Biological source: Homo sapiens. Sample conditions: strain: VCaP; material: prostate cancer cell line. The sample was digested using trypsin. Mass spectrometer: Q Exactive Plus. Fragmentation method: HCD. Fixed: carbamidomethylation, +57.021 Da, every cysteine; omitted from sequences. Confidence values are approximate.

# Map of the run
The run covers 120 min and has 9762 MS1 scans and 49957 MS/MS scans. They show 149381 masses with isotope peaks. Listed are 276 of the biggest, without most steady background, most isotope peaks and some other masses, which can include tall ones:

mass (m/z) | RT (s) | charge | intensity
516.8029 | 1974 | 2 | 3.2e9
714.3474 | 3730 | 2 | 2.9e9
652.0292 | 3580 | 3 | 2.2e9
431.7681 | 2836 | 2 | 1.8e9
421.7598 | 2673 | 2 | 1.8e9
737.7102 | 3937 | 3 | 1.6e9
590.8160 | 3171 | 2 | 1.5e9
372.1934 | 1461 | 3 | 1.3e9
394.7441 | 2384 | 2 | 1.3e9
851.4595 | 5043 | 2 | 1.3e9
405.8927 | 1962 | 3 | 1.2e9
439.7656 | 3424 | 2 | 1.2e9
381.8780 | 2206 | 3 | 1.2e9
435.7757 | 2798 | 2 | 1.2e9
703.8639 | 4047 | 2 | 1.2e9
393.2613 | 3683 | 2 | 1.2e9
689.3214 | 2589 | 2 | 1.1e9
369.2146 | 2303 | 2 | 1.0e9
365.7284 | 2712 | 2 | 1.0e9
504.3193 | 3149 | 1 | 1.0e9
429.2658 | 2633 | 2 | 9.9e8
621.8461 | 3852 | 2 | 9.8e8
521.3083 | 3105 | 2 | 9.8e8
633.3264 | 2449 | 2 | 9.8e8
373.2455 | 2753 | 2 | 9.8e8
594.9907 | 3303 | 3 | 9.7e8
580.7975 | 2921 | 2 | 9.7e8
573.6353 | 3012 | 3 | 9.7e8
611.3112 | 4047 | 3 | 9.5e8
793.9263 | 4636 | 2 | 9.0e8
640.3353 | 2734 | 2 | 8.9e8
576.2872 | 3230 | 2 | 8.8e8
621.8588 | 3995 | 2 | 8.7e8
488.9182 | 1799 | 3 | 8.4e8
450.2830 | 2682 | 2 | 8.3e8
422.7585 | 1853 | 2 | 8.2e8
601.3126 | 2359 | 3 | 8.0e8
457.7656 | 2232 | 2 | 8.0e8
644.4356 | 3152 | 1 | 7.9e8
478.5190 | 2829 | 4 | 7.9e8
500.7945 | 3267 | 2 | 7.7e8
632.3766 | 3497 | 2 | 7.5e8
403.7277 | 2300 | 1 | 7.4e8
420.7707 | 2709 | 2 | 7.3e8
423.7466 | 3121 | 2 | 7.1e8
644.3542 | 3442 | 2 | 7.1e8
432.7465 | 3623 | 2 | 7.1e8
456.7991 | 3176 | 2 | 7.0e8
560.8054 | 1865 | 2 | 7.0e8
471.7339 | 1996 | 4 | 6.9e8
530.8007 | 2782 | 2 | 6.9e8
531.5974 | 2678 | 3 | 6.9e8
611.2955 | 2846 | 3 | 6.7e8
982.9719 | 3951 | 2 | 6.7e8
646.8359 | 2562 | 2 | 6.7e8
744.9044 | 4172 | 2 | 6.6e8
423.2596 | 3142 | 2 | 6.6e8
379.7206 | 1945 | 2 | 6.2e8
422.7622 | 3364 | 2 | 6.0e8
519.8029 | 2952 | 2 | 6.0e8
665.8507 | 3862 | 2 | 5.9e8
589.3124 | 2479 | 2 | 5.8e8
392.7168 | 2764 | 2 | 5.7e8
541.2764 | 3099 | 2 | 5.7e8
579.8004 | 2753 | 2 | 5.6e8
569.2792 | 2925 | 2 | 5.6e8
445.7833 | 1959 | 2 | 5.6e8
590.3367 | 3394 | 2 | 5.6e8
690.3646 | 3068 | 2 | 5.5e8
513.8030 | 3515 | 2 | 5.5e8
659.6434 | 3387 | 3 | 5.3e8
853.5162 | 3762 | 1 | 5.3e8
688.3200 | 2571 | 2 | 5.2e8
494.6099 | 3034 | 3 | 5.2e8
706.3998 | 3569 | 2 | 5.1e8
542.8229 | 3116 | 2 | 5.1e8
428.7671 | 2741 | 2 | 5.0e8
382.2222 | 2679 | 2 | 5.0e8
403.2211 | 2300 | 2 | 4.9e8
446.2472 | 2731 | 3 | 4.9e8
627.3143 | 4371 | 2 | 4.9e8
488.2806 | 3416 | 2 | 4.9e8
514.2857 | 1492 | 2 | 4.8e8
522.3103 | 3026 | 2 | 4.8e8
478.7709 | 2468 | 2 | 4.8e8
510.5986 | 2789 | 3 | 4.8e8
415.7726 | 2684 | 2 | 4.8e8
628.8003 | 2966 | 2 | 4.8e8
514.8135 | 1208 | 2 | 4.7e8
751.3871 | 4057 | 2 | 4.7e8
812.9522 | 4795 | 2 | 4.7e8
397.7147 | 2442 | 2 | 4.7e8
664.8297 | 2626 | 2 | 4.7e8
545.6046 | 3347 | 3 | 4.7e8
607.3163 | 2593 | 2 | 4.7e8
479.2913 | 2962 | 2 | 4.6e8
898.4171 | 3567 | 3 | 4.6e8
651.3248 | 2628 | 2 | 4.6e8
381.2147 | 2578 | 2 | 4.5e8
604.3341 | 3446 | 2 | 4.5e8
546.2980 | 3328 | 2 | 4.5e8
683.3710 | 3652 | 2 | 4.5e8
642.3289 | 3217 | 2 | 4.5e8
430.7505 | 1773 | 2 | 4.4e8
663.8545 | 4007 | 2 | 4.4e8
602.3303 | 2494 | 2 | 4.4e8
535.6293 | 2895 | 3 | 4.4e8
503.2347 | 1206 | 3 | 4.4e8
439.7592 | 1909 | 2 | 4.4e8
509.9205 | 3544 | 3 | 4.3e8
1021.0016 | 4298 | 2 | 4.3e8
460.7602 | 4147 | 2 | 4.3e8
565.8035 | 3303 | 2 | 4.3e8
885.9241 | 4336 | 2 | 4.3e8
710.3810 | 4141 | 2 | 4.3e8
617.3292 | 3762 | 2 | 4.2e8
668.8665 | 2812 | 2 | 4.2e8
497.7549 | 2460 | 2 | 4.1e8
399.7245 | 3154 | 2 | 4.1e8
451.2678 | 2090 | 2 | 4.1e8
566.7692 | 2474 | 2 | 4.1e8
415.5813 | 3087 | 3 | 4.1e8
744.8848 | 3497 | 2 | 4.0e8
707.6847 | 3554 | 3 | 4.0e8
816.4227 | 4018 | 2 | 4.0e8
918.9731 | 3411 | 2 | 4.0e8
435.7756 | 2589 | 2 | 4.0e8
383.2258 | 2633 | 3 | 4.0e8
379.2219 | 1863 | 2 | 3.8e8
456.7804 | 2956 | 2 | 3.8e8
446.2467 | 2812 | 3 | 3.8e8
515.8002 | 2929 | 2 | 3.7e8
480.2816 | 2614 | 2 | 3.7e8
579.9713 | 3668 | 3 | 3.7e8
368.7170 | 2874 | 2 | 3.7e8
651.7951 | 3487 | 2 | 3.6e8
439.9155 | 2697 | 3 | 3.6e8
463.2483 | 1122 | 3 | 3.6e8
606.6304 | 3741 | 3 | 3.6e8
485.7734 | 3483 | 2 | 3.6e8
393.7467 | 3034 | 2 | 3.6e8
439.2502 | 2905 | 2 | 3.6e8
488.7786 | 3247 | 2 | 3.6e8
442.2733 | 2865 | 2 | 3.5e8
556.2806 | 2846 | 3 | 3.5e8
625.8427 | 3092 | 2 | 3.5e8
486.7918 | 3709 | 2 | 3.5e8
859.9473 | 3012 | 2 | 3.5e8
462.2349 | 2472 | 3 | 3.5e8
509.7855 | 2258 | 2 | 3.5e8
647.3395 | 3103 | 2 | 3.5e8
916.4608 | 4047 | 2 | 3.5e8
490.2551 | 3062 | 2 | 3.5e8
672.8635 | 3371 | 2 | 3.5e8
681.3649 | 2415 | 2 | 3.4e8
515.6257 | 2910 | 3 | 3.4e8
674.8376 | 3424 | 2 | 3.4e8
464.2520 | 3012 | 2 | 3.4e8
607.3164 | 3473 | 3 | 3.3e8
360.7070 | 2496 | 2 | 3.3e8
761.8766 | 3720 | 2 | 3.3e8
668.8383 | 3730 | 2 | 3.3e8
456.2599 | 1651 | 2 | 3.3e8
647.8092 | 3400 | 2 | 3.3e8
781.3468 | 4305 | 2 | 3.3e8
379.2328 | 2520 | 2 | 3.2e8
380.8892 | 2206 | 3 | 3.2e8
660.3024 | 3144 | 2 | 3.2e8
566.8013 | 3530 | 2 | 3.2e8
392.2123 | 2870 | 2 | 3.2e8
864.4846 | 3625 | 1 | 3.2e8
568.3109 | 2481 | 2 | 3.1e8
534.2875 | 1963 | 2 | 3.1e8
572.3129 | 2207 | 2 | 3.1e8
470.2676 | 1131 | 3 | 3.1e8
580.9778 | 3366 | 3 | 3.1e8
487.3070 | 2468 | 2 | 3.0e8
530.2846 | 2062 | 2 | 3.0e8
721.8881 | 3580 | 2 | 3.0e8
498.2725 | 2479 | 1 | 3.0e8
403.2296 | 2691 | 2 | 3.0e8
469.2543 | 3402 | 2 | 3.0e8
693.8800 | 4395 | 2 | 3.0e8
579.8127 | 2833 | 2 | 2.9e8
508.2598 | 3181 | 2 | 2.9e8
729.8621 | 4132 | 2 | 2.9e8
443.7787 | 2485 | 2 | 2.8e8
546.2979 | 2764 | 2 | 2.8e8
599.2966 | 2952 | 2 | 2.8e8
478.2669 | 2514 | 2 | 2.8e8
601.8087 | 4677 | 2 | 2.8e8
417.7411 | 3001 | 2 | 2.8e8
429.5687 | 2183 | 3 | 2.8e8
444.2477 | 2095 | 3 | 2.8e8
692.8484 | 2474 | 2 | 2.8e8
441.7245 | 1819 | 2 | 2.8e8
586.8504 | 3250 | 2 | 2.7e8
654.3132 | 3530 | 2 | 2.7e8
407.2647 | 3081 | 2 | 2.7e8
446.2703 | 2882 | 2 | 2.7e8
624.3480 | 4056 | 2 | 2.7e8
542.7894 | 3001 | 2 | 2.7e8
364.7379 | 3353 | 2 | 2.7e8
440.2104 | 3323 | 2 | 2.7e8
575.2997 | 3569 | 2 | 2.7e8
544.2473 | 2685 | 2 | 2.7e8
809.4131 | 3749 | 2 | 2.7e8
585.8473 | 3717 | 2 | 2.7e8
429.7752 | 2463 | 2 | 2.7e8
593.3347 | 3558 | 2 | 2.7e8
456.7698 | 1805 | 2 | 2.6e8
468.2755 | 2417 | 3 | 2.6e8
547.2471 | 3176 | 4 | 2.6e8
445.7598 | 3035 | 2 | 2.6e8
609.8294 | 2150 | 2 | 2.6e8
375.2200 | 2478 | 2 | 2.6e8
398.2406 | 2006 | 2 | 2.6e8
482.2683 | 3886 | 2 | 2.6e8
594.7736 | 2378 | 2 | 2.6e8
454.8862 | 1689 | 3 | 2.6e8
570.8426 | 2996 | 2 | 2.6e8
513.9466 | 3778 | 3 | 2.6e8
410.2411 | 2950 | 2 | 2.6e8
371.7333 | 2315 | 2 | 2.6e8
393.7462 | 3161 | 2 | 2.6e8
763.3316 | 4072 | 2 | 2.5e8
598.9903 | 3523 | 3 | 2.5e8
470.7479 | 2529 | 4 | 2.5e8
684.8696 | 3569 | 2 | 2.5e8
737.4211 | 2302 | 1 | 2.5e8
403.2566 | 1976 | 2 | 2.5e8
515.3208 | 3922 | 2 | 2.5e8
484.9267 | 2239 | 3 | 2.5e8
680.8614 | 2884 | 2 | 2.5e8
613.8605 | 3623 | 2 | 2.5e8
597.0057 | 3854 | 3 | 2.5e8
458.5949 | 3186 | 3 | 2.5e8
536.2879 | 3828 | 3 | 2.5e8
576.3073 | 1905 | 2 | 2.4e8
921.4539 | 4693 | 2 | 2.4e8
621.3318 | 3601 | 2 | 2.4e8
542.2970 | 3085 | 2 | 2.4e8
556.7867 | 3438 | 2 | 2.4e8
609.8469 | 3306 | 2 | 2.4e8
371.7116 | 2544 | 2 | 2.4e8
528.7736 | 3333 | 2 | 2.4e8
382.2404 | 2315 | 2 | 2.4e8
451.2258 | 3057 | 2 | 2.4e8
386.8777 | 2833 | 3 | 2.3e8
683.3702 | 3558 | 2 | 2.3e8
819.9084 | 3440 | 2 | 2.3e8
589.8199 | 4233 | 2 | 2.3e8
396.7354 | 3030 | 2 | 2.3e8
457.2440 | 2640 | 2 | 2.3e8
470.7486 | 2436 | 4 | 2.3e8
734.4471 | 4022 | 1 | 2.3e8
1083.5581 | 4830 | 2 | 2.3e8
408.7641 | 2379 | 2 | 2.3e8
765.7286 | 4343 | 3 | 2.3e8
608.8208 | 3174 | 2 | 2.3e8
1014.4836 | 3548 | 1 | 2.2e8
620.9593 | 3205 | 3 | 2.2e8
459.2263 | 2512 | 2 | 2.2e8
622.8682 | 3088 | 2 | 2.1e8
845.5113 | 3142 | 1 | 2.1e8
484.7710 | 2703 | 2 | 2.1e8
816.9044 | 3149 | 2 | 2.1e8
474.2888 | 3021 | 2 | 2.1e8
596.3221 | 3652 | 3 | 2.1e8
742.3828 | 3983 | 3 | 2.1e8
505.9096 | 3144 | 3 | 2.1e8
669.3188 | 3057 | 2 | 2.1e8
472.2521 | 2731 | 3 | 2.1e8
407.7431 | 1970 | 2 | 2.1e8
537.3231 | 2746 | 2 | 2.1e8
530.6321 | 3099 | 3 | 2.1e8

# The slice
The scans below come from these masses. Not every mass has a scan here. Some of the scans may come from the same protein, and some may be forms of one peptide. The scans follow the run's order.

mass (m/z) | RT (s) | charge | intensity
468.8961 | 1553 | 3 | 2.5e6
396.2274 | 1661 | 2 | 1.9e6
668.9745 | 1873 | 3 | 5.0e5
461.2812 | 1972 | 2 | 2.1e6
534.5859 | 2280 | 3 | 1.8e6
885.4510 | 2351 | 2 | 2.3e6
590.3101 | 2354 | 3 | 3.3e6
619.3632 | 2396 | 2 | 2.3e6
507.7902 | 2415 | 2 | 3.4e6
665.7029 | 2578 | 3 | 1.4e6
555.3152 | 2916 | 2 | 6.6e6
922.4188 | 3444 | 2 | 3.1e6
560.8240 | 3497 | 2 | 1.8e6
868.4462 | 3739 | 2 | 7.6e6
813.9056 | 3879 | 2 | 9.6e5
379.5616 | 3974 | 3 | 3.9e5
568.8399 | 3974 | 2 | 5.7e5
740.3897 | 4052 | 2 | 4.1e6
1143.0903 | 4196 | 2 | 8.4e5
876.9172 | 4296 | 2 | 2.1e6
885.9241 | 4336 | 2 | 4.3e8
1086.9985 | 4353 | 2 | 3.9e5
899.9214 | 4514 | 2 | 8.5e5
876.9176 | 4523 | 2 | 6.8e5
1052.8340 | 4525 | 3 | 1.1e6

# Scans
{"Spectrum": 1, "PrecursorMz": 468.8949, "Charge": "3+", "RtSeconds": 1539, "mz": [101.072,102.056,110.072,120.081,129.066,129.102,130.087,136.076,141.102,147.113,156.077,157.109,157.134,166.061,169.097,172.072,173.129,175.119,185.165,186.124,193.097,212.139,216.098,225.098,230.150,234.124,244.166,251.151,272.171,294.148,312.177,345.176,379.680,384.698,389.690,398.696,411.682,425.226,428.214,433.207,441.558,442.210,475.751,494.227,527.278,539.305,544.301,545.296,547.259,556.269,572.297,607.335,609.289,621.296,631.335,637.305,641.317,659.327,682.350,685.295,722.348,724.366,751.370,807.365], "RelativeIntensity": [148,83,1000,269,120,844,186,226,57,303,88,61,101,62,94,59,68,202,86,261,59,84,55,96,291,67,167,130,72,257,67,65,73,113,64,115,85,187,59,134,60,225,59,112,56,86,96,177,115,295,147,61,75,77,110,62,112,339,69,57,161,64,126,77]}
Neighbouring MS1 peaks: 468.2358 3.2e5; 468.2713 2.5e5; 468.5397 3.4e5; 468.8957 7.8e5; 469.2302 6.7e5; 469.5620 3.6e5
Annotated peaks:
147.113 → y_1+ +K
294.148 → y_2+ +M(ox)
609.289 → y_5+ +SLD
425.226 → b_4+
572.297 → b_5+ +F
659.327 → b_6+ +S
398.696 → b_7++ +H
442.210 → b_8++ +S
556.269 → b_10++ +LD
129.102 → y_1-H2O+
130.087 → y_1-NH3+
230.150 → y_2-CH4SO+
345.176 → y_3-CH4SO+
545.296 → y_5-CH4SO+
682.350 → y_6-CH4SO+
641.317 → b_6-H2O+
389.690 → b_7-H2O++
433.207 → b_8-H2O++
547.259 → b_10-H2O++
544.301 → a_5+
631.335 → a_6+
172.072 → internal-GN
225.098 → internal-SH
110.072 → imm H
120.081 → imm F
Best candidate: RPGNFSHSLDM(ox)K
Probability correct: 99%
Lower-ranked matches: -
Source protein: Acetyl-coenzyme A transporter 1 (SLC33A1, O00400)

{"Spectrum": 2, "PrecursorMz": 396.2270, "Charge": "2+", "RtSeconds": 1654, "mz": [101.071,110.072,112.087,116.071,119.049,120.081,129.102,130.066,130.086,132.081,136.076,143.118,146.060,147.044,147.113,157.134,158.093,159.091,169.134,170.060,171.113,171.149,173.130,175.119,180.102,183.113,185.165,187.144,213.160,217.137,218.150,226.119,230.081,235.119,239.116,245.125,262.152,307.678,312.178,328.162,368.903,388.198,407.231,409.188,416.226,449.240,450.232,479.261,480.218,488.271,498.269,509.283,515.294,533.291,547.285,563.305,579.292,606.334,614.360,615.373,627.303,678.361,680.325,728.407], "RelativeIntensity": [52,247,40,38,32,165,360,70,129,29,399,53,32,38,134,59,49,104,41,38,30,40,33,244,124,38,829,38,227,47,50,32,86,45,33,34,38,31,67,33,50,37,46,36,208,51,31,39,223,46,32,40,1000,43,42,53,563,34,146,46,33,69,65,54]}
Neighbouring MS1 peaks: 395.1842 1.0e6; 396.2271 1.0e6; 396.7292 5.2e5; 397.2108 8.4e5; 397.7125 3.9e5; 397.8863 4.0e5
Annotated peaks:
175.119 → y_1+ +R
262.152 → y_2+ +S
409.188 → y_3+ +M(ox)
579.292 → y_5+ +VA
678.361 → y_6+ +V
213.160 → b_2+ +LV
158.093 → y_1-NH3+
245.125 → y_2-NH3+
416.226 → y_4-CH4SO+
515.294 → y_5-CH4SO+
614.360 → y_6-CH4SO+
185.165 → a_2+
112.087 → imm R-NH3
Best candidate: LVVAM(ox)SR
Probability correct: 99%
Lower-ranked matches: -
Source protein: RNA helicase aquarius (AQR, O60306)

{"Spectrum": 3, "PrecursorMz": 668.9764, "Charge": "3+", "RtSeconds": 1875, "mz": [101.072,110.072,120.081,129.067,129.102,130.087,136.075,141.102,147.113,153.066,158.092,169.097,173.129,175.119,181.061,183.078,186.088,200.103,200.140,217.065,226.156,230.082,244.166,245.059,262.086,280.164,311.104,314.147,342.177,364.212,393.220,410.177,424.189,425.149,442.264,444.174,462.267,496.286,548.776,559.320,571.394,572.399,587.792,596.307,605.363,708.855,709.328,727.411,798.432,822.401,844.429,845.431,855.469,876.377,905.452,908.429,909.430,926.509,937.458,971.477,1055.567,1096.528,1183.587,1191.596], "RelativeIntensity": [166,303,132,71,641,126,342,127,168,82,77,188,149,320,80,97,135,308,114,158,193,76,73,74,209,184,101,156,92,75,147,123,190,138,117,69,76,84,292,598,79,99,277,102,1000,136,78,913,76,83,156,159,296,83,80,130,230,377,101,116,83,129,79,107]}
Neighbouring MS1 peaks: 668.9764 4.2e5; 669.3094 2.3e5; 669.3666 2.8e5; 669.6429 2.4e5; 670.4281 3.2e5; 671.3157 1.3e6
Annotated peaks:
175.119 → y_1+ +R
462.267 → y_4+ +SLS
559.320 → y_5+ +P
280.164 → y_5++
727.411 → y_7+ +PA
364.212 → y_7++
855.469 → y_9+ +GA
926.509 → y_10+ +A
262.086 → b_2+ +M(ox)N
425.149 → b_3+ +Y
158.092 → y_1-NH3+
708.855 → y_14-NH3++
245.059 → b_2-NH3+
200.103 → internal-AGA
101.072 → imm Q
110.072 → imm H
136.075 → imm Y
Best candidate: M(ox)NYM(ox)QNHQAGAPAPSLSR
Probability correct: 99%
Lower-ranked matches: -
Source protein: Chromodomain-helicase-DNA-binding protein 8 (CHD8, Q9HCK8)

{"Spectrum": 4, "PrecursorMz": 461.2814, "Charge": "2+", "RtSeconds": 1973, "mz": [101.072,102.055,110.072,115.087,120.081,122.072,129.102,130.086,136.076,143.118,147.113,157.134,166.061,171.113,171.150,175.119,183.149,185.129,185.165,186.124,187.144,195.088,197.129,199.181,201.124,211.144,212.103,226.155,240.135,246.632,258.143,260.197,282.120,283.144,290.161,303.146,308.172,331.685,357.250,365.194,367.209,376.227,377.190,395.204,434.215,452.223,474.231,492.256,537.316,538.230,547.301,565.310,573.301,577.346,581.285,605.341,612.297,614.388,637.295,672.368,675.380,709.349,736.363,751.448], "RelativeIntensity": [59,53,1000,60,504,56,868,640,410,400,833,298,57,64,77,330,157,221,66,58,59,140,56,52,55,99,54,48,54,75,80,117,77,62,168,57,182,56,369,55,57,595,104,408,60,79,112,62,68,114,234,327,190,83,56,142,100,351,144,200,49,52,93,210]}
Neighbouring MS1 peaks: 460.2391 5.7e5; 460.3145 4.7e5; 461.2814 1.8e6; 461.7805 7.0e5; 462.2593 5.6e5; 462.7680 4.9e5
Annotated peaks:
147.113 → y_1+ +K
260.197 → y_2+ +I
357.250 → y_3+ +P
614.388 → y_6+ +GSL
751.448 → y_7+ +H
376.227 → y_7++
171.113 → b_2+ +AV
308.172 → b_3+ +H
365.194 → b_4+ +G
452.223 → b_5+ +S
565.310 → b_6+ +L
331.685 → b_7++ +P
129.102 → y_1-H2O+
130.086 → y_1-NH3+
290.161 → b_3-H2O+
434.215 → b_5-H2O+
547.301 → b_6-H2O+
143.118 → a_2+
537.316 → a_6+
183.149 → internal-LP-CO
195.088 → internal-HG
201.124 → internal-SL
211.144 → internal-LP
240.135 → internal-GSL-H2O
258.143 → internal-GSL
282.120 → internal-HGS
395.204 → internal-HGSL
110.072 → imm H
Best candidate: AVHGSLPIK
Probability correct: 99%
Lower-ranked matches: -
Source protein: Pre-mRNA-processing factor 39 (PRPF39, Q86UA1)

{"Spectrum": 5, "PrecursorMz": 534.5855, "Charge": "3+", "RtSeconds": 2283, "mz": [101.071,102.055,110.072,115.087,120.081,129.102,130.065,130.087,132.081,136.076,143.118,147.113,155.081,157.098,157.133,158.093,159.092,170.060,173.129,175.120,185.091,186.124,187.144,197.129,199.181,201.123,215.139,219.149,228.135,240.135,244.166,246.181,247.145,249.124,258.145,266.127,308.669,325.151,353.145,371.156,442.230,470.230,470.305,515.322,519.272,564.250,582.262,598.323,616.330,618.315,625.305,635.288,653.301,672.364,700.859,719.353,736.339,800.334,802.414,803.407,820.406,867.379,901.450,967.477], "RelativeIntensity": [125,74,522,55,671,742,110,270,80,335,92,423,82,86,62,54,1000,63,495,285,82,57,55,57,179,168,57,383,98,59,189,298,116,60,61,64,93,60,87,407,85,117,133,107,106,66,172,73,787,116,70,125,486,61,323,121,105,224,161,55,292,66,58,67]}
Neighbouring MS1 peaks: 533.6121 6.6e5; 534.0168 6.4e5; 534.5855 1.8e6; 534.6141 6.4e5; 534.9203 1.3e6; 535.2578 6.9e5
Annotated peaks:
147.113 → y_1+ +K
246.181 → y_2+ +V
519.272 → y_5+ +GTD
616.330 → y_6+ +P
308.669 → y_6++
802.414 → y_7+ +W
266.127 → b_3+ +AGH
582.262 → b_7+
653.301 → b_8+ +A
800.334 → b_9+ +M(ox)
129.102 → y_1-H2O+
130.087 → y_1-NH3+
598.323 → y_6-H2O+
564.250 → b_7-H2O+
635.288 → b_8-H2O+
736.339 → b_9-CH4SO+
101.071 → a_2+
625.305 → a_8+
155.081 → internal-PG
371.156 → internal-PGTD
110.072 → imm H
159.092 → imm W
Best candidate: AGHTSGAAM(ox)WPGTDVK
Probability correct: 99%
Lower-ranked matches: -
Source protein: Ectonucleotide pyrophosphatase/phosphodiesterase family member 5 (ENPP5, Q9UJA9)

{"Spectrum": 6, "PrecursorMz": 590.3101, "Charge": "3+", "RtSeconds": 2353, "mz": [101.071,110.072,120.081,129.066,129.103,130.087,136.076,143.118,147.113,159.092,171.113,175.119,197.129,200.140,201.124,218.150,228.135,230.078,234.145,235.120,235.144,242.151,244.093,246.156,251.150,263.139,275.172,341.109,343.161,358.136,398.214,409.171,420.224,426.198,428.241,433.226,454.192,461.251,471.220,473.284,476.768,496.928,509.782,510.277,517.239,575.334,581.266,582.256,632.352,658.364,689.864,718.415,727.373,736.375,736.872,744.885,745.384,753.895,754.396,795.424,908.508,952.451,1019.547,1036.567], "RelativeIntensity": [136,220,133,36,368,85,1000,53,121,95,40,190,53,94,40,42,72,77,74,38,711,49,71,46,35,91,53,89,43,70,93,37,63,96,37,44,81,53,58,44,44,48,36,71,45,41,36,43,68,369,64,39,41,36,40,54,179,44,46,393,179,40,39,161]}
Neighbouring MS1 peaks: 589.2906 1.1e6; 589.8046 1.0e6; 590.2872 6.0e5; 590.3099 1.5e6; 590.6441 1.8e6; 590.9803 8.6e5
Annotated peaks:
175.119 → y_1+ +R
246.156 → y_2+ +A
473.284 → y_4+ +QV
658.364 → y_6+ +GQ
795.424 → y_7+ +H
398.214 → y_7++
908.508 → y_8+ +L
1036.567 → y_9+ +Q
575.334 → y_10++ +I
632.352 → y_11++ +N
689.864 → y_12++ +D
753.895 → y_13++ +Q
263.139 → b_2+ +YV
1019.547 → y_9-NH3+
510.277 → y_9-NH3++
744.885 → y_13-H2O++
745.384 → y_13-NH3++
235.144 → a_2+
143.118 → internal-VA-CO
171.113 → internal-VA
200.140 → internal-VQ-CO
228.135 → internal-VQ
230.078 → internal-DN
242.151 → internal-IQ
244.093 → internal-QD
251.150 → internal-LH
343.161 → internal-VQD
358.136 → internal-QDN
471.220 → internal-QDNI
101.071 → imm Q
110.072 → imm H
136.076 → imm Y
754.396 → y_13++ 13C
Best candidate: YVQDNIQLHGQQVAR
Probability correct: 99%
Lower-ranked matches: -
Source protein: Methionine synthase reductase (MTRR, Q9UBK8)

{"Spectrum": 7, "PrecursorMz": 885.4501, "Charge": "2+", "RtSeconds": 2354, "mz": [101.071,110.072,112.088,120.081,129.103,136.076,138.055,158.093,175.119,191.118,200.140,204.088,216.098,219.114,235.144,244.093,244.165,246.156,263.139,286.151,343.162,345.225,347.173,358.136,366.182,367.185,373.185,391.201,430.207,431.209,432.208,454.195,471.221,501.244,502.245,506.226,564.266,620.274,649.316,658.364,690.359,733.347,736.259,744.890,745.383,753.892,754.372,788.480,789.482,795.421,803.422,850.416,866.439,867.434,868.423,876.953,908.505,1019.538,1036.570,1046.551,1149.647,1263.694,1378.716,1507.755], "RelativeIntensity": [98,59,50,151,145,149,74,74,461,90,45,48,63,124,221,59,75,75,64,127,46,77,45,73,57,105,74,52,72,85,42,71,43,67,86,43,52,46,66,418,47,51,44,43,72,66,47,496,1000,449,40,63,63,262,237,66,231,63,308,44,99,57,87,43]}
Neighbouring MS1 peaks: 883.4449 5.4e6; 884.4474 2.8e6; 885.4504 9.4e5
Annotated peaks:
175.119 → y_1+ +R
246.156 → y_2+ +A
345.225 → y_3+ +V
658.364 → y_6+ +GQQ
795.421 → y_7+ +H
908.505 → y_8+ +L
1036.570 → y_9+ +Q
1149.647 → y_10+ +I
1263.694 → y_11+ +N
1378.716 → y_12+ +D
753.892 → y_13++ +Q
803.422 → y_14++ +V
263.139 → b_2+ +YV
391.201 → b_3+ +Q
506.226 → b_4+ +D
620.274 → b_5+ +N
733.347 → b_6+ +I
158.093 → y_1-NH3+
1019.538 → y_9-NH3+
744.890 → y_13-H2O++
745.383 → y_13-NH3++
373.185 → b_3-H2O+
235.144 → a_2+
216.098 → internal-QD-CO
244.093 → internal-QD
343.162 → internal-VQD
358.136 → internal-QDN
471.221 → internal-QDNI
101.071 → imm Q
110.072 → imm H
112.088 → imm R-NH3
136.076 → imm Y
Best candidate: YVQDNIQLHGQQVAR selected as M+1
Probability correct: 90%
Lower-ranked matches: -
Source protein: Methionine synthase reductase (MTRR, Q9UBK8)

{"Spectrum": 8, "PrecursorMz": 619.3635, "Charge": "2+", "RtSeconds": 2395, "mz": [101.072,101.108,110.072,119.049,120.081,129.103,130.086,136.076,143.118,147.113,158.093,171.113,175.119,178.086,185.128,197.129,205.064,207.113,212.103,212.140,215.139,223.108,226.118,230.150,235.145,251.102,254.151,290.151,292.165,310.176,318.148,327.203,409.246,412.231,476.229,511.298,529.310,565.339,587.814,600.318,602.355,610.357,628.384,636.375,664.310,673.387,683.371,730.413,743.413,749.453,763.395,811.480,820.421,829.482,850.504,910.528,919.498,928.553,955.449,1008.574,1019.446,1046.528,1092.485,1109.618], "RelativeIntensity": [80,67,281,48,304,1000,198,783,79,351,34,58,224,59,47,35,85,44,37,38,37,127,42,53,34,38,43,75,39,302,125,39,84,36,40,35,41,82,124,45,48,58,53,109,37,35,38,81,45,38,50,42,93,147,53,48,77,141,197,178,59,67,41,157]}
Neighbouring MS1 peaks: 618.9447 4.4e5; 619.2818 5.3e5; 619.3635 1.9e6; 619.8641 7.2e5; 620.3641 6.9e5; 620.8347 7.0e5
Annotated peaks:
147.113 → y_1+ +K
310.176 → y_2+ +Y
409.246 → y_3+ +V
565.339 → y_5+ +GV
636.375 → y_6+ +A
749.453 → y_7+ +I
850.504 → y_8+ +T
1008.574 → y_10+ +GT
1109.618 → y_11+ +T
230.150 → b_2+ +KT
602.355 → b_6+
673.387 → b_7+ +A
730.413 → b_8+ +G
829.482 → b_9+ +V
928.553 → b_10+ +V
129.103 → y_1-H2O+
130.086 → y_1-NH3+
292.165 → y_2-H2O+
212.140 → b_2-H2O+
811.480 → b_9-H2O+
910.528 → b_10-H2O+
101.108 → a_1+
610.357 → parent-H2O++
185.128 → internal-IA
197.129 → internal-TI-H2O
215.139 → internal-TI
327.203 → internal-AGVV
136.076 → imm Y
Best candidate: KTGTTIAGVVYK
Probability correct: 99%
Lower-ranked matches: -
Source protein: Proteasome subunit beta type-7 (PSMB7, Q99436)

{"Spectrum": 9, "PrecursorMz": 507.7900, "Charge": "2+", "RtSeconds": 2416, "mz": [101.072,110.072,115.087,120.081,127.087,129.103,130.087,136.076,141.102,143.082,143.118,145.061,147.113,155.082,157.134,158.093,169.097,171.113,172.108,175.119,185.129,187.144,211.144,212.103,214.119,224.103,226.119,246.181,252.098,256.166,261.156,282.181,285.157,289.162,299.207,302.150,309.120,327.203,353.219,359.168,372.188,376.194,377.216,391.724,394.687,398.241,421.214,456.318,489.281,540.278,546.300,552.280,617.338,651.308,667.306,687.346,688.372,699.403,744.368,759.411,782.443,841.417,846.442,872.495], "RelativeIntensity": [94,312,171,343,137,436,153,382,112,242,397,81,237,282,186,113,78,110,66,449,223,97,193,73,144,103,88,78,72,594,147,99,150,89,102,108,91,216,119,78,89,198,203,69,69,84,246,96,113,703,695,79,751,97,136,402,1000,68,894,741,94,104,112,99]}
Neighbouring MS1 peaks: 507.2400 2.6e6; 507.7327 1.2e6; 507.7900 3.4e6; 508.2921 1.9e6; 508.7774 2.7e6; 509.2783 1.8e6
Annotated peaks:
175.119 → y_1+ +R
289.162 → y_3+ +GG
376.194 → y_4+ +S
489.281 → y_5+ +L
546.300 → y_6+ +G
617.338 → y_7+ +A
688.372 → y_8+ +A
759.411 → y_9+ +A
872.495 → y_10+ +L
143.082 → b_2+ +AA
256.166 → b_3+ +L
327.203 → b_4+ +A
398.241 → b_5+ +A
158.093 → y_1-NH3+
359.168 → y_4-NH3+
115.087 → a_2+
299.207 → a_4+
214.119 → internal-AAA
Best candidate: AALAAAGLSGGR
Probability correct: 99%
Lower-ranked matches: -
Source protein: RBBP8 N-terminal-like protein (RBBP8NL, Q8NC74)

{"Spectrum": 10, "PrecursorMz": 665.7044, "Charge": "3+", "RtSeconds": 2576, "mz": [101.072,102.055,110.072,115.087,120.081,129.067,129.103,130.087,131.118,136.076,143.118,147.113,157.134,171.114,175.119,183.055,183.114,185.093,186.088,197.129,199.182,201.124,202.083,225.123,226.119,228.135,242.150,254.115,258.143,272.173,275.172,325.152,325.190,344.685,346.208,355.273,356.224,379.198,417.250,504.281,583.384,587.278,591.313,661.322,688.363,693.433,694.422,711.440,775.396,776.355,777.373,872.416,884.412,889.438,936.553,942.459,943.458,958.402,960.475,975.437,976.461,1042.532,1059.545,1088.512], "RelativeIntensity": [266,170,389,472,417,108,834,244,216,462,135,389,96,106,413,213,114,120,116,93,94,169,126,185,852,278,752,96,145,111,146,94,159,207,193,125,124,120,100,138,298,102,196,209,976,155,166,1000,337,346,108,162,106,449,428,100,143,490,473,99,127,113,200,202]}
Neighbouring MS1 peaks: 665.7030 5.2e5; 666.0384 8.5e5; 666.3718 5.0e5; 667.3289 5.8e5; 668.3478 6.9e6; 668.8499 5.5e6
Annotated peaks:
147.113 → y_1+ +K
275.172 → y_2+ +Q
346.208 → y_3+ +A
417.250 → y_4+ +A
504.281 → y_5+ +S
591.313 → y_6+ +S
688.363 → y_7+ +P
344.685 → y_7++
775.396 → y_8+ +S
889.438 → y_9+ +N
960.475 → y_10+ +A
1059.545 → y_11+ +V
355.273 → b_3+ +KLL
583.384 → b_5+ +EV
711.440 → b_6+ +Q
356.224 → b_6++
936.553 → b_8+ +PQ
129.103 → y_1-H2O+
130.087 → y_1-NH3+
258.143 → y_2-NH3+
379.198 → y_8-H2O++
872.416 → y_9-NH3+
942.459 → y_10-H2O+
943.458 → y_10-NH3+
693.433 → b_6-H2O+
694.422 → b_6-NH3+
143.118 → internal-VA-CO
171.114 → internal-VA
185.093 → internal-SP
186.088 → internal-AN
202.083 → internal-NS
226.119 → internal-QP
228.135 → internal-VQ
325.190 → internal-VQP
101.072 → imm Q
102.055 → imm E
Best candidate: KLLEVQPQVANSPSSAAQK
Probability correct: 99%
Lower-ranked matches: -
Source protein: EH domain-binding protein 1 (EHBP1, Q8NDI1)

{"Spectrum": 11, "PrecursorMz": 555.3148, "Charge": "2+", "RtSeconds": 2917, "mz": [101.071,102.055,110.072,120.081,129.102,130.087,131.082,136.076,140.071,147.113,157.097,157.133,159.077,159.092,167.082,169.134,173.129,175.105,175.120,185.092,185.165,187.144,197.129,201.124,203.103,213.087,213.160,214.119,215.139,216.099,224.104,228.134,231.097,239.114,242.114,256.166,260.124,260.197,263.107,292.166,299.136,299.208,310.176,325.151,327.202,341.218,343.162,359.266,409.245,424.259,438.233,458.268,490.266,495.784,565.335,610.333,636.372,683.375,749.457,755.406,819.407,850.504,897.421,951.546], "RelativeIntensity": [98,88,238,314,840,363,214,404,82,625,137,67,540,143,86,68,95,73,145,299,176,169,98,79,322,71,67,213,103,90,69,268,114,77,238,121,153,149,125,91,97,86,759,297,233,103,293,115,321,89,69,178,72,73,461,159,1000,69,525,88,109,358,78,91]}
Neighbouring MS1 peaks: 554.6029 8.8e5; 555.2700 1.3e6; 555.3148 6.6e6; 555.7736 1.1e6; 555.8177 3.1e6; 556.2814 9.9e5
Against scan 8, the neutral mass is about 128.10 Da lighter. The peaks in common include that scan's y_1+, y_2+, y_3+, y_5+, y_6+, y_7+ and y_8+.
Annotated peaks:
147.113 → y_1+ +K
310.176 → y_2+ +Y
409.245 → y_3+ +V
565.335 → y_5+ +GV
636.372 → y_6+ +A
749.457 → y_7+ +I
850.504 → y_8+ +T
951.546 → y_9+ +T
159.077 → b_2+ +TG
260.124 → b_3+ +T
129.102 → y_1-H2O+
130.087 → y_1-NH3+
292.166 → y_2-H2O+
495.784 → y_10-H2O++
242.114 → b_3-H2O+
343.162 → b_4-H2O+
683.375 → b_8-H2O+
131.082 → a_2+
157.097 → internal-GV
185.092 → internal-TT-H2O
187.144 → internal-TI-CO
197.129 → internal-TI-H2O
203.103 → internal-TT
215.139 → internal-TI
228.134 → internal-AGV
256.166 → internal-GVV
327.202 → internal-AGVV
341.218 → internal-IAGV
136.076 → imm Y
Best candidate: TGTTIAGVVYK
Probability correct: 99%
Lower-ranked matches: -
Source protein: Proteasome subunit beta type-7 (PSMB7, Q99436)

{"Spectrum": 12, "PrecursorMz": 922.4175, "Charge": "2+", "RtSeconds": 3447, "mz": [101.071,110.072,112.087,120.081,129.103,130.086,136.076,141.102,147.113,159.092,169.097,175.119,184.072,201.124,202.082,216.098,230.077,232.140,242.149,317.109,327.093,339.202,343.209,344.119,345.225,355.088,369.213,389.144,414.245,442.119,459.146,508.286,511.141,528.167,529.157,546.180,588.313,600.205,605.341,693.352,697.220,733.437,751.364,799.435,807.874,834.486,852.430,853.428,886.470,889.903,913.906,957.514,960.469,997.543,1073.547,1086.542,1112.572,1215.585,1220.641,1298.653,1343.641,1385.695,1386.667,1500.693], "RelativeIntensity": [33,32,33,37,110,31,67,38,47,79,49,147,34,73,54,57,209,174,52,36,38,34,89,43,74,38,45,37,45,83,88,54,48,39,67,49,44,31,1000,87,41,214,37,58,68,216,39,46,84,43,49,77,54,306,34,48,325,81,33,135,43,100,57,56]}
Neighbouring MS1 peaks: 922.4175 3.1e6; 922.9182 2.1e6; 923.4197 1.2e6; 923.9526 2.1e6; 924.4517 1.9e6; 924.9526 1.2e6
Annotated peaks:
175.119 → y_1+ +R
232.140 → y_2+ +G
345.225 → y_3+ +L
508.286 → y_4+ +Y
605.341 → y_5+ +P
733.437 → y_6+ +K
834.486 → y_7+ +T
997.543 → y_8+ +Y
1112.572 → y_9+ +D
1298.653 → y_10+ +W
1385.695 → y_11+ +S
693.352 → y_11++
807.874 → y_13++ +ND
230.077 → b_2+ +ND
344.119 → b_3+ +N
459.146 → b_4+ +D
546.180 → b_5+ +S
588.313 → y_5-NH3+
327.093 → b_3-NH3+
442.119 → b_4-NH3+
528.167 → b_5-H2O+
529.157 → b_5-NH3+
202.082 → a_2+
913.906 → parent-NH3++
317.109 → internal-NDS
389.144 → internal-DSW
112.087 → imm R-NH3
136.076 → imm Y
159.092 → imm W
Best candidate: NDNDSWDYTKPYLGR
Probability correct: 99%
Lower-ranked matches: -
Source protein: Heterogeneous nuclear ribonucleoprotein L-like (HNRNPLL, Q8WVV9)

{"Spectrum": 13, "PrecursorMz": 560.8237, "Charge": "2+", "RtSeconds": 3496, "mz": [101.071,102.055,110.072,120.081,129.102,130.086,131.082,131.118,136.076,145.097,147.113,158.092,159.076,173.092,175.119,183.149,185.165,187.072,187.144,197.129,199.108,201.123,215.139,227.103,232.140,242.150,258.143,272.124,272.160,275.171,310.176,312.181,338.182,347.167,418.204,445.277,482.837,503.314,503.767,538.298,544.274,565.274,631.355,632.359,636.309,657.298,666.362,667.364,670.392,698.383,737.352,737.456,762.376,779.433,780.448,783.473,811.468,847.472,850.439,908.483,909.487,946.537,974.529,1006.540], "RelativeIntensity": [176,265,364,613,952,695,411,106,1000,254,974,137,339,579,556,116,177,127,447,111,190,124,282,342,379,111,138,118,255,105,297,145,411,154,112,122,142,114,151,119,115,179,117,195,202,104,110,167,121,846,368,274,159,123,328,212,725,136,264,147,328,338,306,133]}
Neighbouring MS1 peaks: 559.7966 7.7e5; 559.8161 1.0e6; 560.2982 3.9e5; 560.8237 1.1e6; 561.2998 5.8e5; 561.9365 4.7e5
Annotated peaks:
147.113 → y_1+ +K
310.176 → y_2+ +Y
503.314 → y_8++
187.072 → b_2+ +DA
698.383 → b_6+
811.468 → b_7+ +L
974.529 → b_8+ +Y
129.102 → y_1-H2O+
130.086 → y_1-NH3+
159.076 → a_2+
272.160 → a_3+
670.392 → a_6+
783.473 → a_7+
946.537 → a_8+
102.055 → imm E
136.076 → imm Y
Best candidate: DALRLELYK
Probability correct: 98%
Lower-ranked matches: -
Source protein: Golgin subfamily A member 2 (GOLGA2, Q08379)

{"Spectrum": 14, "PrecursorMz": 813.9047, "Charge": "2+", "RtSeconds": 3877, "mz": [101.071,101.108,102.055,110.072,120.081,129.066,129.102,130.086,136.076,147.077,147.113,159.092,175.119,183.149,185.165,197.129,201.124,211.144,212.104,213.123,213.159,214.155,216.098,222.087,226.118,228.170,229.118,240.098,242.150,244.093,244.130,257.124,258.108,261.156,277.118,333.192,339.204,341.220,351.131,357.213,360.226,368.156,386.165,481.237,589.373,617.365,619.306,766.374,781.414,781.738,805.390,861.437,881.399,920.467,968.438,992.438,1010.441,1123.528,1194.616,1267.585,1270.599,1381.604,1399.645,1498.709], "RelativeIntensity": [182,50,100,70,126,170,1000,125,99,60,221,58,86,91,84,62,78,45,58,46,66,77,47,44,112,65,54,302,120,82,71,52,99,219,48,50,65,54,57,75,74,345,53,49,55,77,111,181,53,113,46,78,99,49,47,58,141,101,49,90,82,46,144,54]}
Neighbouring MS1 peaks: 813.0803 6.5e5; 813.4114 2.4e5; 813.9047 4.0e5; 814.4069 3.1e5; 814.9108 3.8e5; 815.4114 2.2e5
Annotated peaks:
147.113 → y_1+ +K
261.156 → y_2+ +N
360.226 → y_3+ +V
619.306 → y_6+ +GSD
766.374 → y_7+ +F
881.399 → y_8+ +D
1010.441 → y_9+ +E
1123.528 → y_10+ +L
1270.599 → y_11+ +F
1399.645 → y_12+ +E
1498.709 → y_13+ +V
228.170 → b_2+ +KV
357.213 → b_3+ +E
617.365 → b_5+ +FL
861.437 → b_7+ +ED
1267.585 → b_11+
129.102 → y_1-H2O+
130.086 → y_1-NH3+
244.130 → y_2-NH3+
992.438 → y_9-H2O+
211.144 → b_2-NH3+
339.204 → b_3-H2O+
101.108 → a_1+
589.373 → a_5+
805.390 → parent-NH3++
102.055 → imm E
120.081 → imm F
Best candidate: KVEFLEDFGSDVNK
Probability correct: 99%
Lower-ranked matches: -
Source protein: Pre-mRNA-processing factor 39 (PRPF39, Q86UA1)

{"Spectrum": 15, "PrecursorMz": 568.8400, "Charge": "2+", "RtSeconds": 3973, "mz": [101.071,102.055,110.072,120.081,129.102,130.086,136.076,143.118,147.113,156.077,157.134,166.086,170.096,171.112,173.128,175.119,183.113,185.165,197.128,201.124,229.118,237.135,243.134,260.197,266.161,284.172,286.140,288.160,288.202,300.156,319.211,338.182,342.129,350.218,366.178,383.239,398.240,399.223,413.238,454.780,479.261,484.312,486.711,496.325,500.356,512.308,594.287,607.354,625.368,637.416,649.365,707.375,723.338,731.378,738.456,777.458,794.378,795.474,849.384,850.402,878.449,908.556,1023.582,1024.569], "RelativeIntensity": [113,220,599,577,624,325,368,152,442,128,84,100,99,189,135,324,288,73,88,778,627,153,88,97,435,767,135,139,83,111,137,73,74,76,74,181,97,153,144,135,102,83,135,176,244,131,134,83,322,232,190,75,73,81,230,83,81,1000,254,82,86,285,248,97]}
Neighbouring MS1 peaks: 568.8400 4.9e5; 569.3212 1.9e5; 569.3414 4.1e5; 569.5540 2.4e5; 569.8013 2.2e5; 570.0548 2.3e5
Annotated peaks:
147.113 → y_1+ +K
284.172 → y_2+ +H
383.239 → y_3+ +V
496.325 → y_4+ +L
625.368 → y_5+ +E
738.456 → y_6+ +L
795.474 → y_7+ +G
398.240 → y_7++
908.556 → y_8+ +I
454.780 → y_8++
1023.582 → y_9+ +D
229.118 → b_2+ +LD
399.223 → b_4+ +IG
512.308 → b_5+ +L
129.102 → y_1-H2O+
130.086 → y_1-NH3+
266.161 → y_2-H2O+
607.354 → y_5-H2O+
777.458 → y_7-H2O+
201.124 → a_2+
484.312 → a_5+
143.118 → internal-IG-CO
171.112 → internal-IG
237.135 → internal-VH
243.134 → internal-LE
286.140 → internal-DIG
300.156 → internal-GLE
350.218 → internal-LVH
413.238 → internal-IGLE
479.261 → internal-ELVH
102.055 → imm E
110.072 → imm H
Best candidate: LDIGLELVHK
Probability correct: 99%
Lower-ranked matches: -
Source protein: Tudor and KH domain-containing protein (TDRKH, Q9Y2W6)

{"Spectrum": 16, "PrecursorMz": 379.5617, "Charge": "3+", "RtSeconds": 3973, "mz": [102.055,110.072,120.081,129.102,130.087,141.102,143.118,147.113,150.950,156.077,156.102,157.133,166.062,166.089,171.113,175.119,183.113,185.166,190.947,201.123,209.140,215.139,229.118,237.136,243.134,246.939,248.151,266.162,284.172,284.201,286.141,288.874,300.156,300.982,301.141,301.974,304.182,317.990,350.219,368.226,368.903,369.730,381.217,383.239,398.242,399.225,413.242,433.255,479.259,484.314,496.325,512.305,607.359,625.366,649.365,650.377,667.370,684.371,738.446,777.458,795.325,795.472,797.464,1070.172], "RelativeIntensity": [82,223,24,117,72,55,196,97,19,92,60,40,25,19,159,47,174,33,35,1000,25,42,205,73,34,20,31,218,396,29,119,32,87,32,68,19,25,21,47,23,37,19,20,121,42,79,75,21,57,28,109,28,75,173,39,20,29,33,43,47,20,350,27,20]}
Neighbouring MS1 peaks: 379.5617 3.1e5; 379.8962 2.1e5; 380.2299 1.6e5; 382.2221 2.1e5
The same neutral mass as scan 15, in a different charge state and at about the same time. Shared peaks include scan 15's y_1+, y_2+, y_3+, y_4+, y_5+, y_6+, y_7+ and y_7++.
Annotated peaks:
147.113 → y_1+ +K
284.172 → y_2+ +H
383.239 → y_3+ +V
496.325 → y_4+ +L
625.366 → y_5+ +E
738.446 → y_6+ +L
369.730 → y_6++
795.472 → y_7+ +G
398.242 → y_7++
229.118 → b_2+ +LD
399.225 → b_4+ +IG
512.305 → b_5+ +L
129.102 → y_1-H2O+
130.087 → y_1-NH3+
266.162 → y_2-H2O+
607.359 → y_5-H2O+
304.182 → y_5-H2O++
777.458 → y_7-H2O+
381.217 → b_4-H2O+
201.123 → a_2+
484.314 → a_5+
143.118 → internal-IG-CO
171.113 → internal-IG
209.140 → internal-VH-CO
215.139 → internal-LE-CO
237.136 → internal-VH
243.134 → internal-LE
286.141 → internal-DIG
300.156 → internal-GLE
350.219 → internal-LVH
413.242 → internal-IGLE
479.259 → internal-ELVH
102.055 → imm E
110.072 → imm H
Best candidate: LDIGLELVHK
Probability correct: 99%
Lower-ranked matches: -
Source protein: Tudor and KH domain-containing protein (TDRKH, Q9Y2W6)

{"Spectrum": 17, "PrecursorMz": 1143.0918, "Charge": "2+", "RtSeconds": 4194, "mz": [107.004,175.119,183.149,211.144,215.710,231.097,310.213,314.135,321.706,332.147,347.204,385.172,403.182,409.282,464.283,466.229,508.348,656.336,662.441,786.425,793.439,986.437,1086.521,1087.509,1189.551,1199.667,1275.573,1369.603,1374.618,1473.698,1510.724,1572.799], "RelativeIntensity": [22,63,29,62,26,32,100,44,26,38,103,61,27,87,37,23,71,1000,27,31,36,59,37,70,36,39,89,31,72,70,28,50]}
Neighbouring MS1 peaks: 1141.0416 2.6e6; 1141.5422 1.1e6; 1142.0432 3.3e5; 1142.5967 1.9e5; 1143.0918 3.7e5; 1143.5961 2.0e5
Annotated peaks:
175.119 → y_1+ +R
347.204 → y_3+ +TA
656.336 → y_6+ +PPD
986.437 → y_10+
1087.509 → y_11+ +T
1275.573 → y_13+ +ST
1473.698 → y_15+ +VV
1572.799 → y_16+ +V
231.097 → b_2+ +TE
332.147 → b_3+ +T
403.182 → b_4+ +A
314.135 → b_3-H2O+
385.172 → b_4-H2O+
793.439 → b_8-H2O+
183.149 → internal-PL-CO
211.144 → internal-PL
310.213 → internal-PLV
409.282 → internal-PLVV
508.348 → internal-PLVVV
Best candidate: TETAPLVVVVSTTGTGDPPDTAR selected as M+1
Probability correct: 99%
Lower-ranked matches: -
Source protein: Methionine synthase reductase (MTRR, Q9UBK8)

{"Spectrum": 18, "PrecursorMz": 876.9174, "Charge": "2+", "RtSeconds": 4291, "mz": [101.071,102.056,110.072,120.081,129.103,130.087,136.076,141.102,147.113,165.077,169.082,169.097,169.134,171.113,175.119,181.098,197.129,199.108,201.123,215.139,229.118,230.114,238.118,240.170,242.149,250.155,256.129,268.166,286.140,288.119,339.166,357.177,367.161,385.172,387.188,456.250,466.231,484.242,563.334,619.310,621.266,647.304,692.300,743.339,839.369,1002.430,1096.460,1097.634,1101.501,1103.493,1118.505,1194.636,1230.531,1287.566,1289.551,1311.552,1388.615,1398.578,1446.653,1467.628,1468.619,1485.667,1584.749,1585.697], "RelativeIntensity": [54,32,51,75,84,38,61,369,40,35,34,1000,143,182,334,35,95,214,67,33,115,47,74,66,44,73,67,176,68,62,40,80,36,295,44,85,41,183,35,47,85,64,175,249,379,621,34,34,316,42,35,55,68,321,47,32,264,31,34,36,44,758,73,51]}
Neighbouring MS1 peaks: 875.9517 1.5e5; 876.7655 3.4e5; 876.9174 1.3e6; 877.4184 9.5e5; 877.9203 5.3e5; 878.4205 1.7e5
Annotated peaks:
175.119 → y_1+ +R
621.266 → y_5+
692.300 → y_6+ +A
839.369 → y_7+ +F
1002.430 → y_8+ +Y
1101.501 → y_9+ +V
1287.566 → y_11+ +GE
1388.615 → y_12+ +T
1485.667 → y_13+ +P
743.339 → y_13++
169.097 → b_2+ +AP
268.166 → b_3+ +V
250.155 → b_3-H2O+
141.102 → a_2+
240.170 → a_3+
169.134 → internal-PV-CO
171.113 → internal-PT-CO
181.098 → internal-PT-H2O
197.129 → internal-PV
199.108 → internal-PT
201.123 → internal-EV-CO
229.118 → internal-EV
238.118 → internal-PTG-H2O
256.129 → internal-PTG
286.140 → internal-GEV
288.119 → internal-TGE
385.172 → internal-PTGE
387.188 → internal-TGEV
484.242 → internal-PTGEV
647.304 → internal-PTGEVY
102.056 → imm E
120.081 → imm F
136.076 → imm Y
Best candidate: APVPTGEVYFAD(-h2o)SFDR
Probability correct: 40%
Lower-ranked matches: APVPTGEVYFADSFD(-h2o)R [40%]; APVPTGEVYFADS(-h2o)FDR [5%]
Source protein: Calnexin (CANX, P27824)

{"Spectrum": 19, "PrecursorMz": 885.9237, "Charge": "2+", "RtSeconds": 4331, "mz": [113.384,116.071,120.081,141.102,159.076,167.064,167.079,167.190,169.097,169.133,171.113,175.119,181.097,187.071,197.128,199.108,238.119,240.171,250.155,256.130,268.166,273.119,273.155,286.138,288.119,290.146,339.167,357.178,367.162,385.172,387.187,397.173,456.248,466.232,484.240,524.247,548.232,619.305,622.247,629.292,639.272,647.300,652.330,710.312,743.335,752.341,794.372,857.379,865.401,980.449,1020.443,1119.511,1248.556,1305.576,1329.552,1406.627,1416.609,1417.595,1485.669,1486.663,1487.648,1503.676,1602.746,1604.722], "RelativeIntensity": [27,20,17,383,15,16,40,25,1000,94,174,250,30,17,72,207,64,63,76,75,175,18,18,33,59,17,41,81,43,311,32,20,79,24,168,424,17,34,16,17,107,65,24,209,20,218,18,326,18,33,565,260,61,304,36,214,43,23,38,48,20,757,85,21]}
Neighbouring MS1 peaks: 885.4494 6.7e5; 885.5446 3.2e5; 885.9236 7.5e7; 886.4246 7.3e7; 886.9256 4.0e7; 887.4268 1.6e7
Annotated peaks:
175.119 → y_1+ +R
290.146 → y_2+ +D
524.247 → y_4+ +SF
639.272 → y_5+ +D
710.312 → y_6+ +A
857.379 → y_7+ +F
1020.443 → y_8+ +Y
1119.511 → y_9+ +V
1248.556 → y_10+ +E
1305.576 → y_11+ +G
1406.627 → y_12+ +T
1503.676 → y_13+ +P
752.341 → y_13++
1602.746 → y_14+ +V
169.097 → b_2+ +AP
268.166 → b_3+ +V
652.330 → b_7+
273.119 → y_2-NH3+
622.247 → y_5-NH3+
1485.669 → y_13-H2O+
743.335 → y_13-H2O++
250.155 → b_3-H2O+
141.102 → a_2+
240.171 → a_3+
159.076 → internal-TG
169.133 → internal-PV-CO
171.113 → internal-PT-CO
181.097 → internal-PT-H2O
187.071 → internal-GE
197.128 → internal-PV
199.108 → internal-PT
238.119 → internal-PTG-H2O
256.130 → internal-PTG
286.138 → internal-GEV
288.119 → internal-TGE
385.172 → internal-PTGE
387.187 → internal-TGEV
484.240 → internal-PTGEV
647.300 → internal-PTGEVY
120.081 → imm F
1486.663 → y_13-H2O+ 13C
Best candidate: APVPTGEVYFADSFDR
Probability correct: 99%
Lower-ranked matches: -
Source protein: Calnexin (CANX, P27824)

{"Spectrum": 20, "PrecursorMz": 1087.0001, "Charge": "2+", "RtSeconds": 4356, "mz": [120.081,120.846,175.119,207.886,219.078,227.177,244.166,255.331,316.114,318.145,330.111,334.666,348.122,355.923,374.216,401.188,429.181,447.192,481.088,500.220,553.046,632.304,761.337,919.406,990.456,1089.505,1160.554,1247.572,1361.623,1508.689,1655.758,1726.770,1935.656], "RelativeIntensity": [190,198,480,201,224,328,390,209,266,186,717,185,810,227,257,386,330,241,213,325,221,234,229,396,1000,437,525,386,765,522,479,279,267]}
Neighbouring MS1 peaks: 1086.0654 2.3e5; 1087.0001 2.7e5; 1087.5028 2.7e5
Annotated peaks:
175.119 → y_1+ +R
374.216 → y_3+ +QA
632.304 → y_5+ +EE
761.337 → y_6+ +E
919.406 → y_8+ +SA
990.456 → y_9+ +A
1089.505 → y_10+ +V
1160.554 → y_11+ +A
1247.572 → y_12+ +S
1361.623 → y_13+ +N
1508.689 → y_14+ +F
1655.758 → y_15+ +F
1726.770 → y_16+ +A
348.122 → b_3+ +EAM(ox)
447.192 → b_4+ +V
330.111 → b_3-H2O+
429.181 → b_4-H2O+
500.220 → b_5-H2O+
219.078 → internal-AM(ox)
318.145 → internal-AM(ox)V
120.081 → imm F
Best candidate: EAM(ox)VAFFNSAVASAEEEQAR
Probability correct: 99%
Lower-ranked matches: -
Source protein: Golgin subfamily A member 2 (GOLGA2, Q08379)

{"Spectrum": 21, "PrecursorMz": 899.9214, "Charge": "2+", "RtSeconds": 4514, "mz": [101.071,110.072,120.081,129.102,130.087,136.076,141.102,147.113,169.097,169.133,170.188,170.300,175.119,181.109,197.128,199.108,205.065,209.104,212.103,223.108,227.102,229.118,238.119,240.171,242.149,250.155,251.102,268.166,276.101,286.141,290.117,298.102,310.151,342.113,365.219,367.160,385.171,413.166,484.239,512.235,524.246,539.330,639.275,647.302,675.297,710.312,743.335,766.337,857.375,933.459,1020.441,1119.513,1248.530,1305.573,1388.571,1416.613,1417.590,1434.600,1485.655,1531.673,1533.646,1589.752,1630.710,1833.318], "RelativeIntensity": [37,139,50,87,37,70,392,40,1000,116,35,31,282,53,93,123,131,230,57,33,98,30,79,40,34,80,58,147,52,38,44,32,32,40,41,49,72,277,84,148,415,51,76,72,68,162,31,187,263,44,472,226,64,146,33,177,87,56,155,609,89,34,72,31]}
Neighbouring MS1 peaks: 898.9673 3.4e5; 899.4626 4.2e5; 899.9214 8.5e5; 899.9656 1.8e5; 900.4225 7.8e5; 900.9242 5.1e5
Relative to scan 19, the neutral mass is about 28.00 Da heavier. The peaks in common include that scan's y_1+, y_4+, y_5+, y_6+, y_7+, y_8+, y_9+ and y_11+. Shifted by that mass, divided by the ion's charge: that scan's y_12+ to 1434.600, y_13+ to 1531.673, y_13++ to 766.337.
Annotated peaks:
175.119 → y_1+ +R
524.246 → y_4+ +SFD
639.275 → y_5+ +D
710.312 → y_6+ +A
857.375 → y_7+ +F
1020.441 → y_8+ +Y
1119.513 → y_9+ +V
1305.573 → y_11+ +GE
1434.600 → y_12+ +T(fo)
1531.673 → y_13+ +P
766.337 → y_13++
169.097 → b_2+ +AP
268.166 → b_3+ +V
365.219 → b_4+ +P
1416.613 → y_12-H2O+
1417.590 → y_12-NH3+
250.155 → b_3-H2O+
141.102 → a_2+
240.171 → a_3+
169.133 → internal-PV-CO
197.128 → internal-PV
199.108 → internal-PT(fo)-CO
227.102 → internal-PT(fo)
229.118 → internal-EV
286.141 → internal-GEV
413.166 → internal-PT(fo)GE
512.235 → internal-PT(fo)GEV
675.297 → internal-PT(fo)GEVY
120.081 → imm F
136.076 → imm Y
Best candidate: APVPT(fo)GEVYFADSFDR
Probability correct: 90%
Lower-ranked matches: -
Source protein: Calnexin (CANX, P27824)

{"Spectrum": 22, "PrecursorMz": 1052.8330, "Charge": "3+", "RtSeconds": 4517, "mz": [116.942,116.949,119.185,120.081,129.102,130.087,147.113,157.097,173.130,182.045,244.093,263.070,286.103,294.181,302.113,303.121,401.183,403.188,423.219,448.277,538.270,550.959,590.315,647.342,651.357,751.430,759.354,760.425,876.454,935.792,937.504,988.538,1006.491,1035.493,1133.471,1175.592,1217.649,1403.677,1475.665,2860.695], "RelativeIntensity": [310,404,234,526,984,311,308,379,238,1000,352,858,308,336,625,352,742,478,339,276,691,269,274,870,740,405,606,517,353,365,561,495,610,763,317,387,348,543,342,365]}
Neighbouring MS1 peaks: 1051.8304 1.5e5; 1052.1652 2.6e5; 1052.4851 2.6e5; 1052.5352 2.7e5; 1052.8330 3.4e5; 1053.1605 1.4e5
Annotated peaks:
147.113 → y_1+ +K
590.315 → y_5+
647.342 → y_6+ +G
760.425 → y_7+ +I
988.538 → y_9+ +LD
1217.649 → y_11+ +QT
263.070 → b_2+ +DM(ox)
129.102 → y_1-H2O+
130.087 → y_1-NH3+
286.103 → b_3-CH4SO+
120.081 → imm F
Best candidate: DM(ox)SPPFICEETDEQKLQTLDIGSNLEK selected as M+3
Probability correct: 90%
Lower-ranked matches: -
Source protein: EH domain-binding protein 1 (EHBP1, Q8NDI1)

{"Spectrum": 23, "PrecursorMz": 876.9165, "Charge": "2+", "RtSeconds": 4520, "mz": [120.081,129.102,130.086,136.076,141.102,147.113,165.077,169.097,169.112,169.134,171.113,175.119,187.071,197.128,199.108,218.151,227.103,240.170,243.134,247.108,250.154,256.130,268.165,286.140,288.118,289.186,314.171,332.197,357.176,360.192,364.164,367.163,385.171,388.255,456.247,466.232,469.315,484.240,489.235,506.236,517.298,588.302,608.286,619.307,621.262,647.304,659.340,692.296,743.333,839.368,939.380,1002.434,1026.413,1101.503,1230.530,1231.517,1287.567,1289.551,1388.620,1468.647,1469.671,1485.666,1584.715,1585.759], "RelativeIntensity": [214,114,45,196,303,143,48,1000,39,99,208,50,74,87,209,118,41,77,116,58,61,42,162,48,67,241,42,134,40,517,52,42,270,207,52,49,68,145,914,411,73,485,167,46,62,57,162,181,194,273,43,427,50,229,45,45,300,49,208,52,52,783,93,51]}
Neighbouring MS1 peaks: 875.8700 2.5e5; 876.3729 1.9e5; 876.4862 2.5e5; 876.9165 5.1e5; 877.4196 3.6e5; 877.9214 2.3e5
Compared with scan 19, the neutral mass is about 18.01 Da lighter. Shared peaks include scan 19's b_2+, b_3+ and y_1+. Shifted by that mass: that scan's y_4+ to 506.236, y_5+ to 621.262, y_6+ to 692.296, y_7+ to 839.368, y_8+ to 1002.434.
Annotated peaks:
175.119 → y_1+ +R
506.236 → y_4+ +SFD(-h2o)
621.262 → y_5+ +D
692.296 → y_6+ +A
839.368 → y_7+ +F
1002.434 → y_8+ +Y
1101.503 → y_9+ +V
1230.530 → y_10+ +E
1287.567 → y_11+ +G
1388.620 → y_12+ +T
1485.666 → y_13+ +P
743.333 → y_13++
1584.715 → y_14+ +V
169.097 → b_2+ +AP
268.165 → b_3+ +V
1468.647 → y_13-NH3+
250.154 → b_3-H2O+
141.102 → a_2+
240.170 → a_3+
169.134 → internal-PV-CO
171.113 → internal-PT-CO
187.071 → internal-GE
197.128 → internal-PV
199.108 → internal-PT
256.130 → internal-PTG
286.140 → internal-GEV
288.118 → internal-TGE
385.171 → internal-PTGE
484.240 → internal-PTGEV
647.304 → internal-PTGEVY
120.081 → imm F
136.076 → imm Y
Best candidate: APVPTGEVYFADSFD(-h2o)R
Probability correct: 75%
Lower-ranked matches: APVPTGEVYFADS(-h2o)FDR [10%]
Source protein: Calnexin (CANX, P27824)

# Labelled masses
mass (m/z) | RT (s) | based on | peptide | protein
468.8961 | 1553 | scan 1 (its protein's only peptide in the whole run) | RPGNFSHSLDM(ox)K | SLC33A1 (rests on one peptide)
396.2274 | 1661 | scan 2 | LVVAM(ox)SR | AQR
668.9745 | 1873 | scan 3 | M(ox)NYM(ox)QNHQAGAPAPSLSR | CHD8
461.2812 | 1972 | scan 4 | AVHGSLPIK | PRPF39
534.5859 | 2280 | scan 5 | AGHTSGAAM(ox)WPGTDVK | ENPP5
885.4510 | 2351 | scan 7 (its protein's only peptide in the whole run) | YVQDNIQLHGQQVAR selected as M+1 | MTRR (rests on one peptide)
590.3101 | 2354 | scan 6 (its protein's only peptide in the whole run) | YVQDNIQLHGQQVAR | MTRR (rests on one peptide)
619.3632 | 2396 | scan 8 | KTGTTIAGVVYK | PSMB7
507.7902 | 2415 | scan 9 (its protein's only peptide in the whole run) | AALAAAGLSGGR | RBBP8NL (rests on one peptide)
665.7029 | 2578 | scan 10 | KLLEVQPQVANSPSSAAQK | EHBP1
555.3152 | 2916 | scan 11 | TGTTIAGVVYK | PSMB7
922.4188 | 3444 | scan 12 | NDNDSWDYTKPYLGR | HNRNPLL
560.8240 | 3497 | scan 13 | DALRLELYK | GOLGA2
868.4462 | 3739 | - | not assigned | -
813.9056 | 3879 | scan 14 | KVEFLEDFGSDVNK | PRPF39
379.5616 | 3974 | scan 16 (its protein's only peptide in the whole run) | LDIGLELVHK | TDRKH (rests on one peptide)
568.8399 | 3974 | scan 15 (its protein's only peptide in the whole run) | LDIGLELVHK | TDRKH (rests on one peptide)
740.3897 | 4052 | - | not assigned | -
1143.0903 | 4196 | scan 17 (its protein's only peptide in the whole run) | TETAPLVVVVSTTGTGDPPDTAR selected as M+1 | MTRR (rests on one peptide)
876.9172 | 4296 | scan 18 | APVPTGEVYFAD(-h2o)SFDR (site uncertain) | CANX
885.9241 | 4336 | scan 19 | APVPTGEVYFADSFDR | CANX
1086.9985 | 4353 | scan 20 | EAM(ox)VAFFNSAVASAEEEQAR | GOLGA2
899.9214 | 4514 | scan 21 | APVPT(fo)GEVYFADSFDR | CANX
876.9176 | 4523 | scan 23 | APVPTGEVYFADSFD(-h2o)R (site uncertain) | CANX
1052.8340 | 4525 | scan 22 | DM(ox)SPPFICEETDEQKLQTLDIGSNLEK selected as M+3 | EHBP1

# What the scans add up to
- Scans 4 and 14: 2 peptides of Pre-mRNA-processing factor 39 (PRPF39, Q86UA1). These scans cover residues 556-564 and 573-586 of its 669 residues.
- Scans 6, 7 and 17: 2 peptides of Methionine synthase reductase (MTRR, Q9UBK8). These scans cover residues 48-70 and 624-638 of its 698 residues.
- Scans 8 and 11: 2 peptides of Proteasome subunit beta type-7 (PSMB7, Q99436). These scans cover residues 41-52 of its 277 residues.
- Scans 10 and 22: 2 peptides of EH domain-binding protein 1 (EHBP1, Q8NDI1). These scans cover residues 708-734 and 953-971 of its 1231 residues.
- Scans 13 and 20: 2 peptides of Golgin subfamily A member 2 (GOLGA2, Q08379). These scans cover residues 294-302 and 734-753 of its 1002 residues.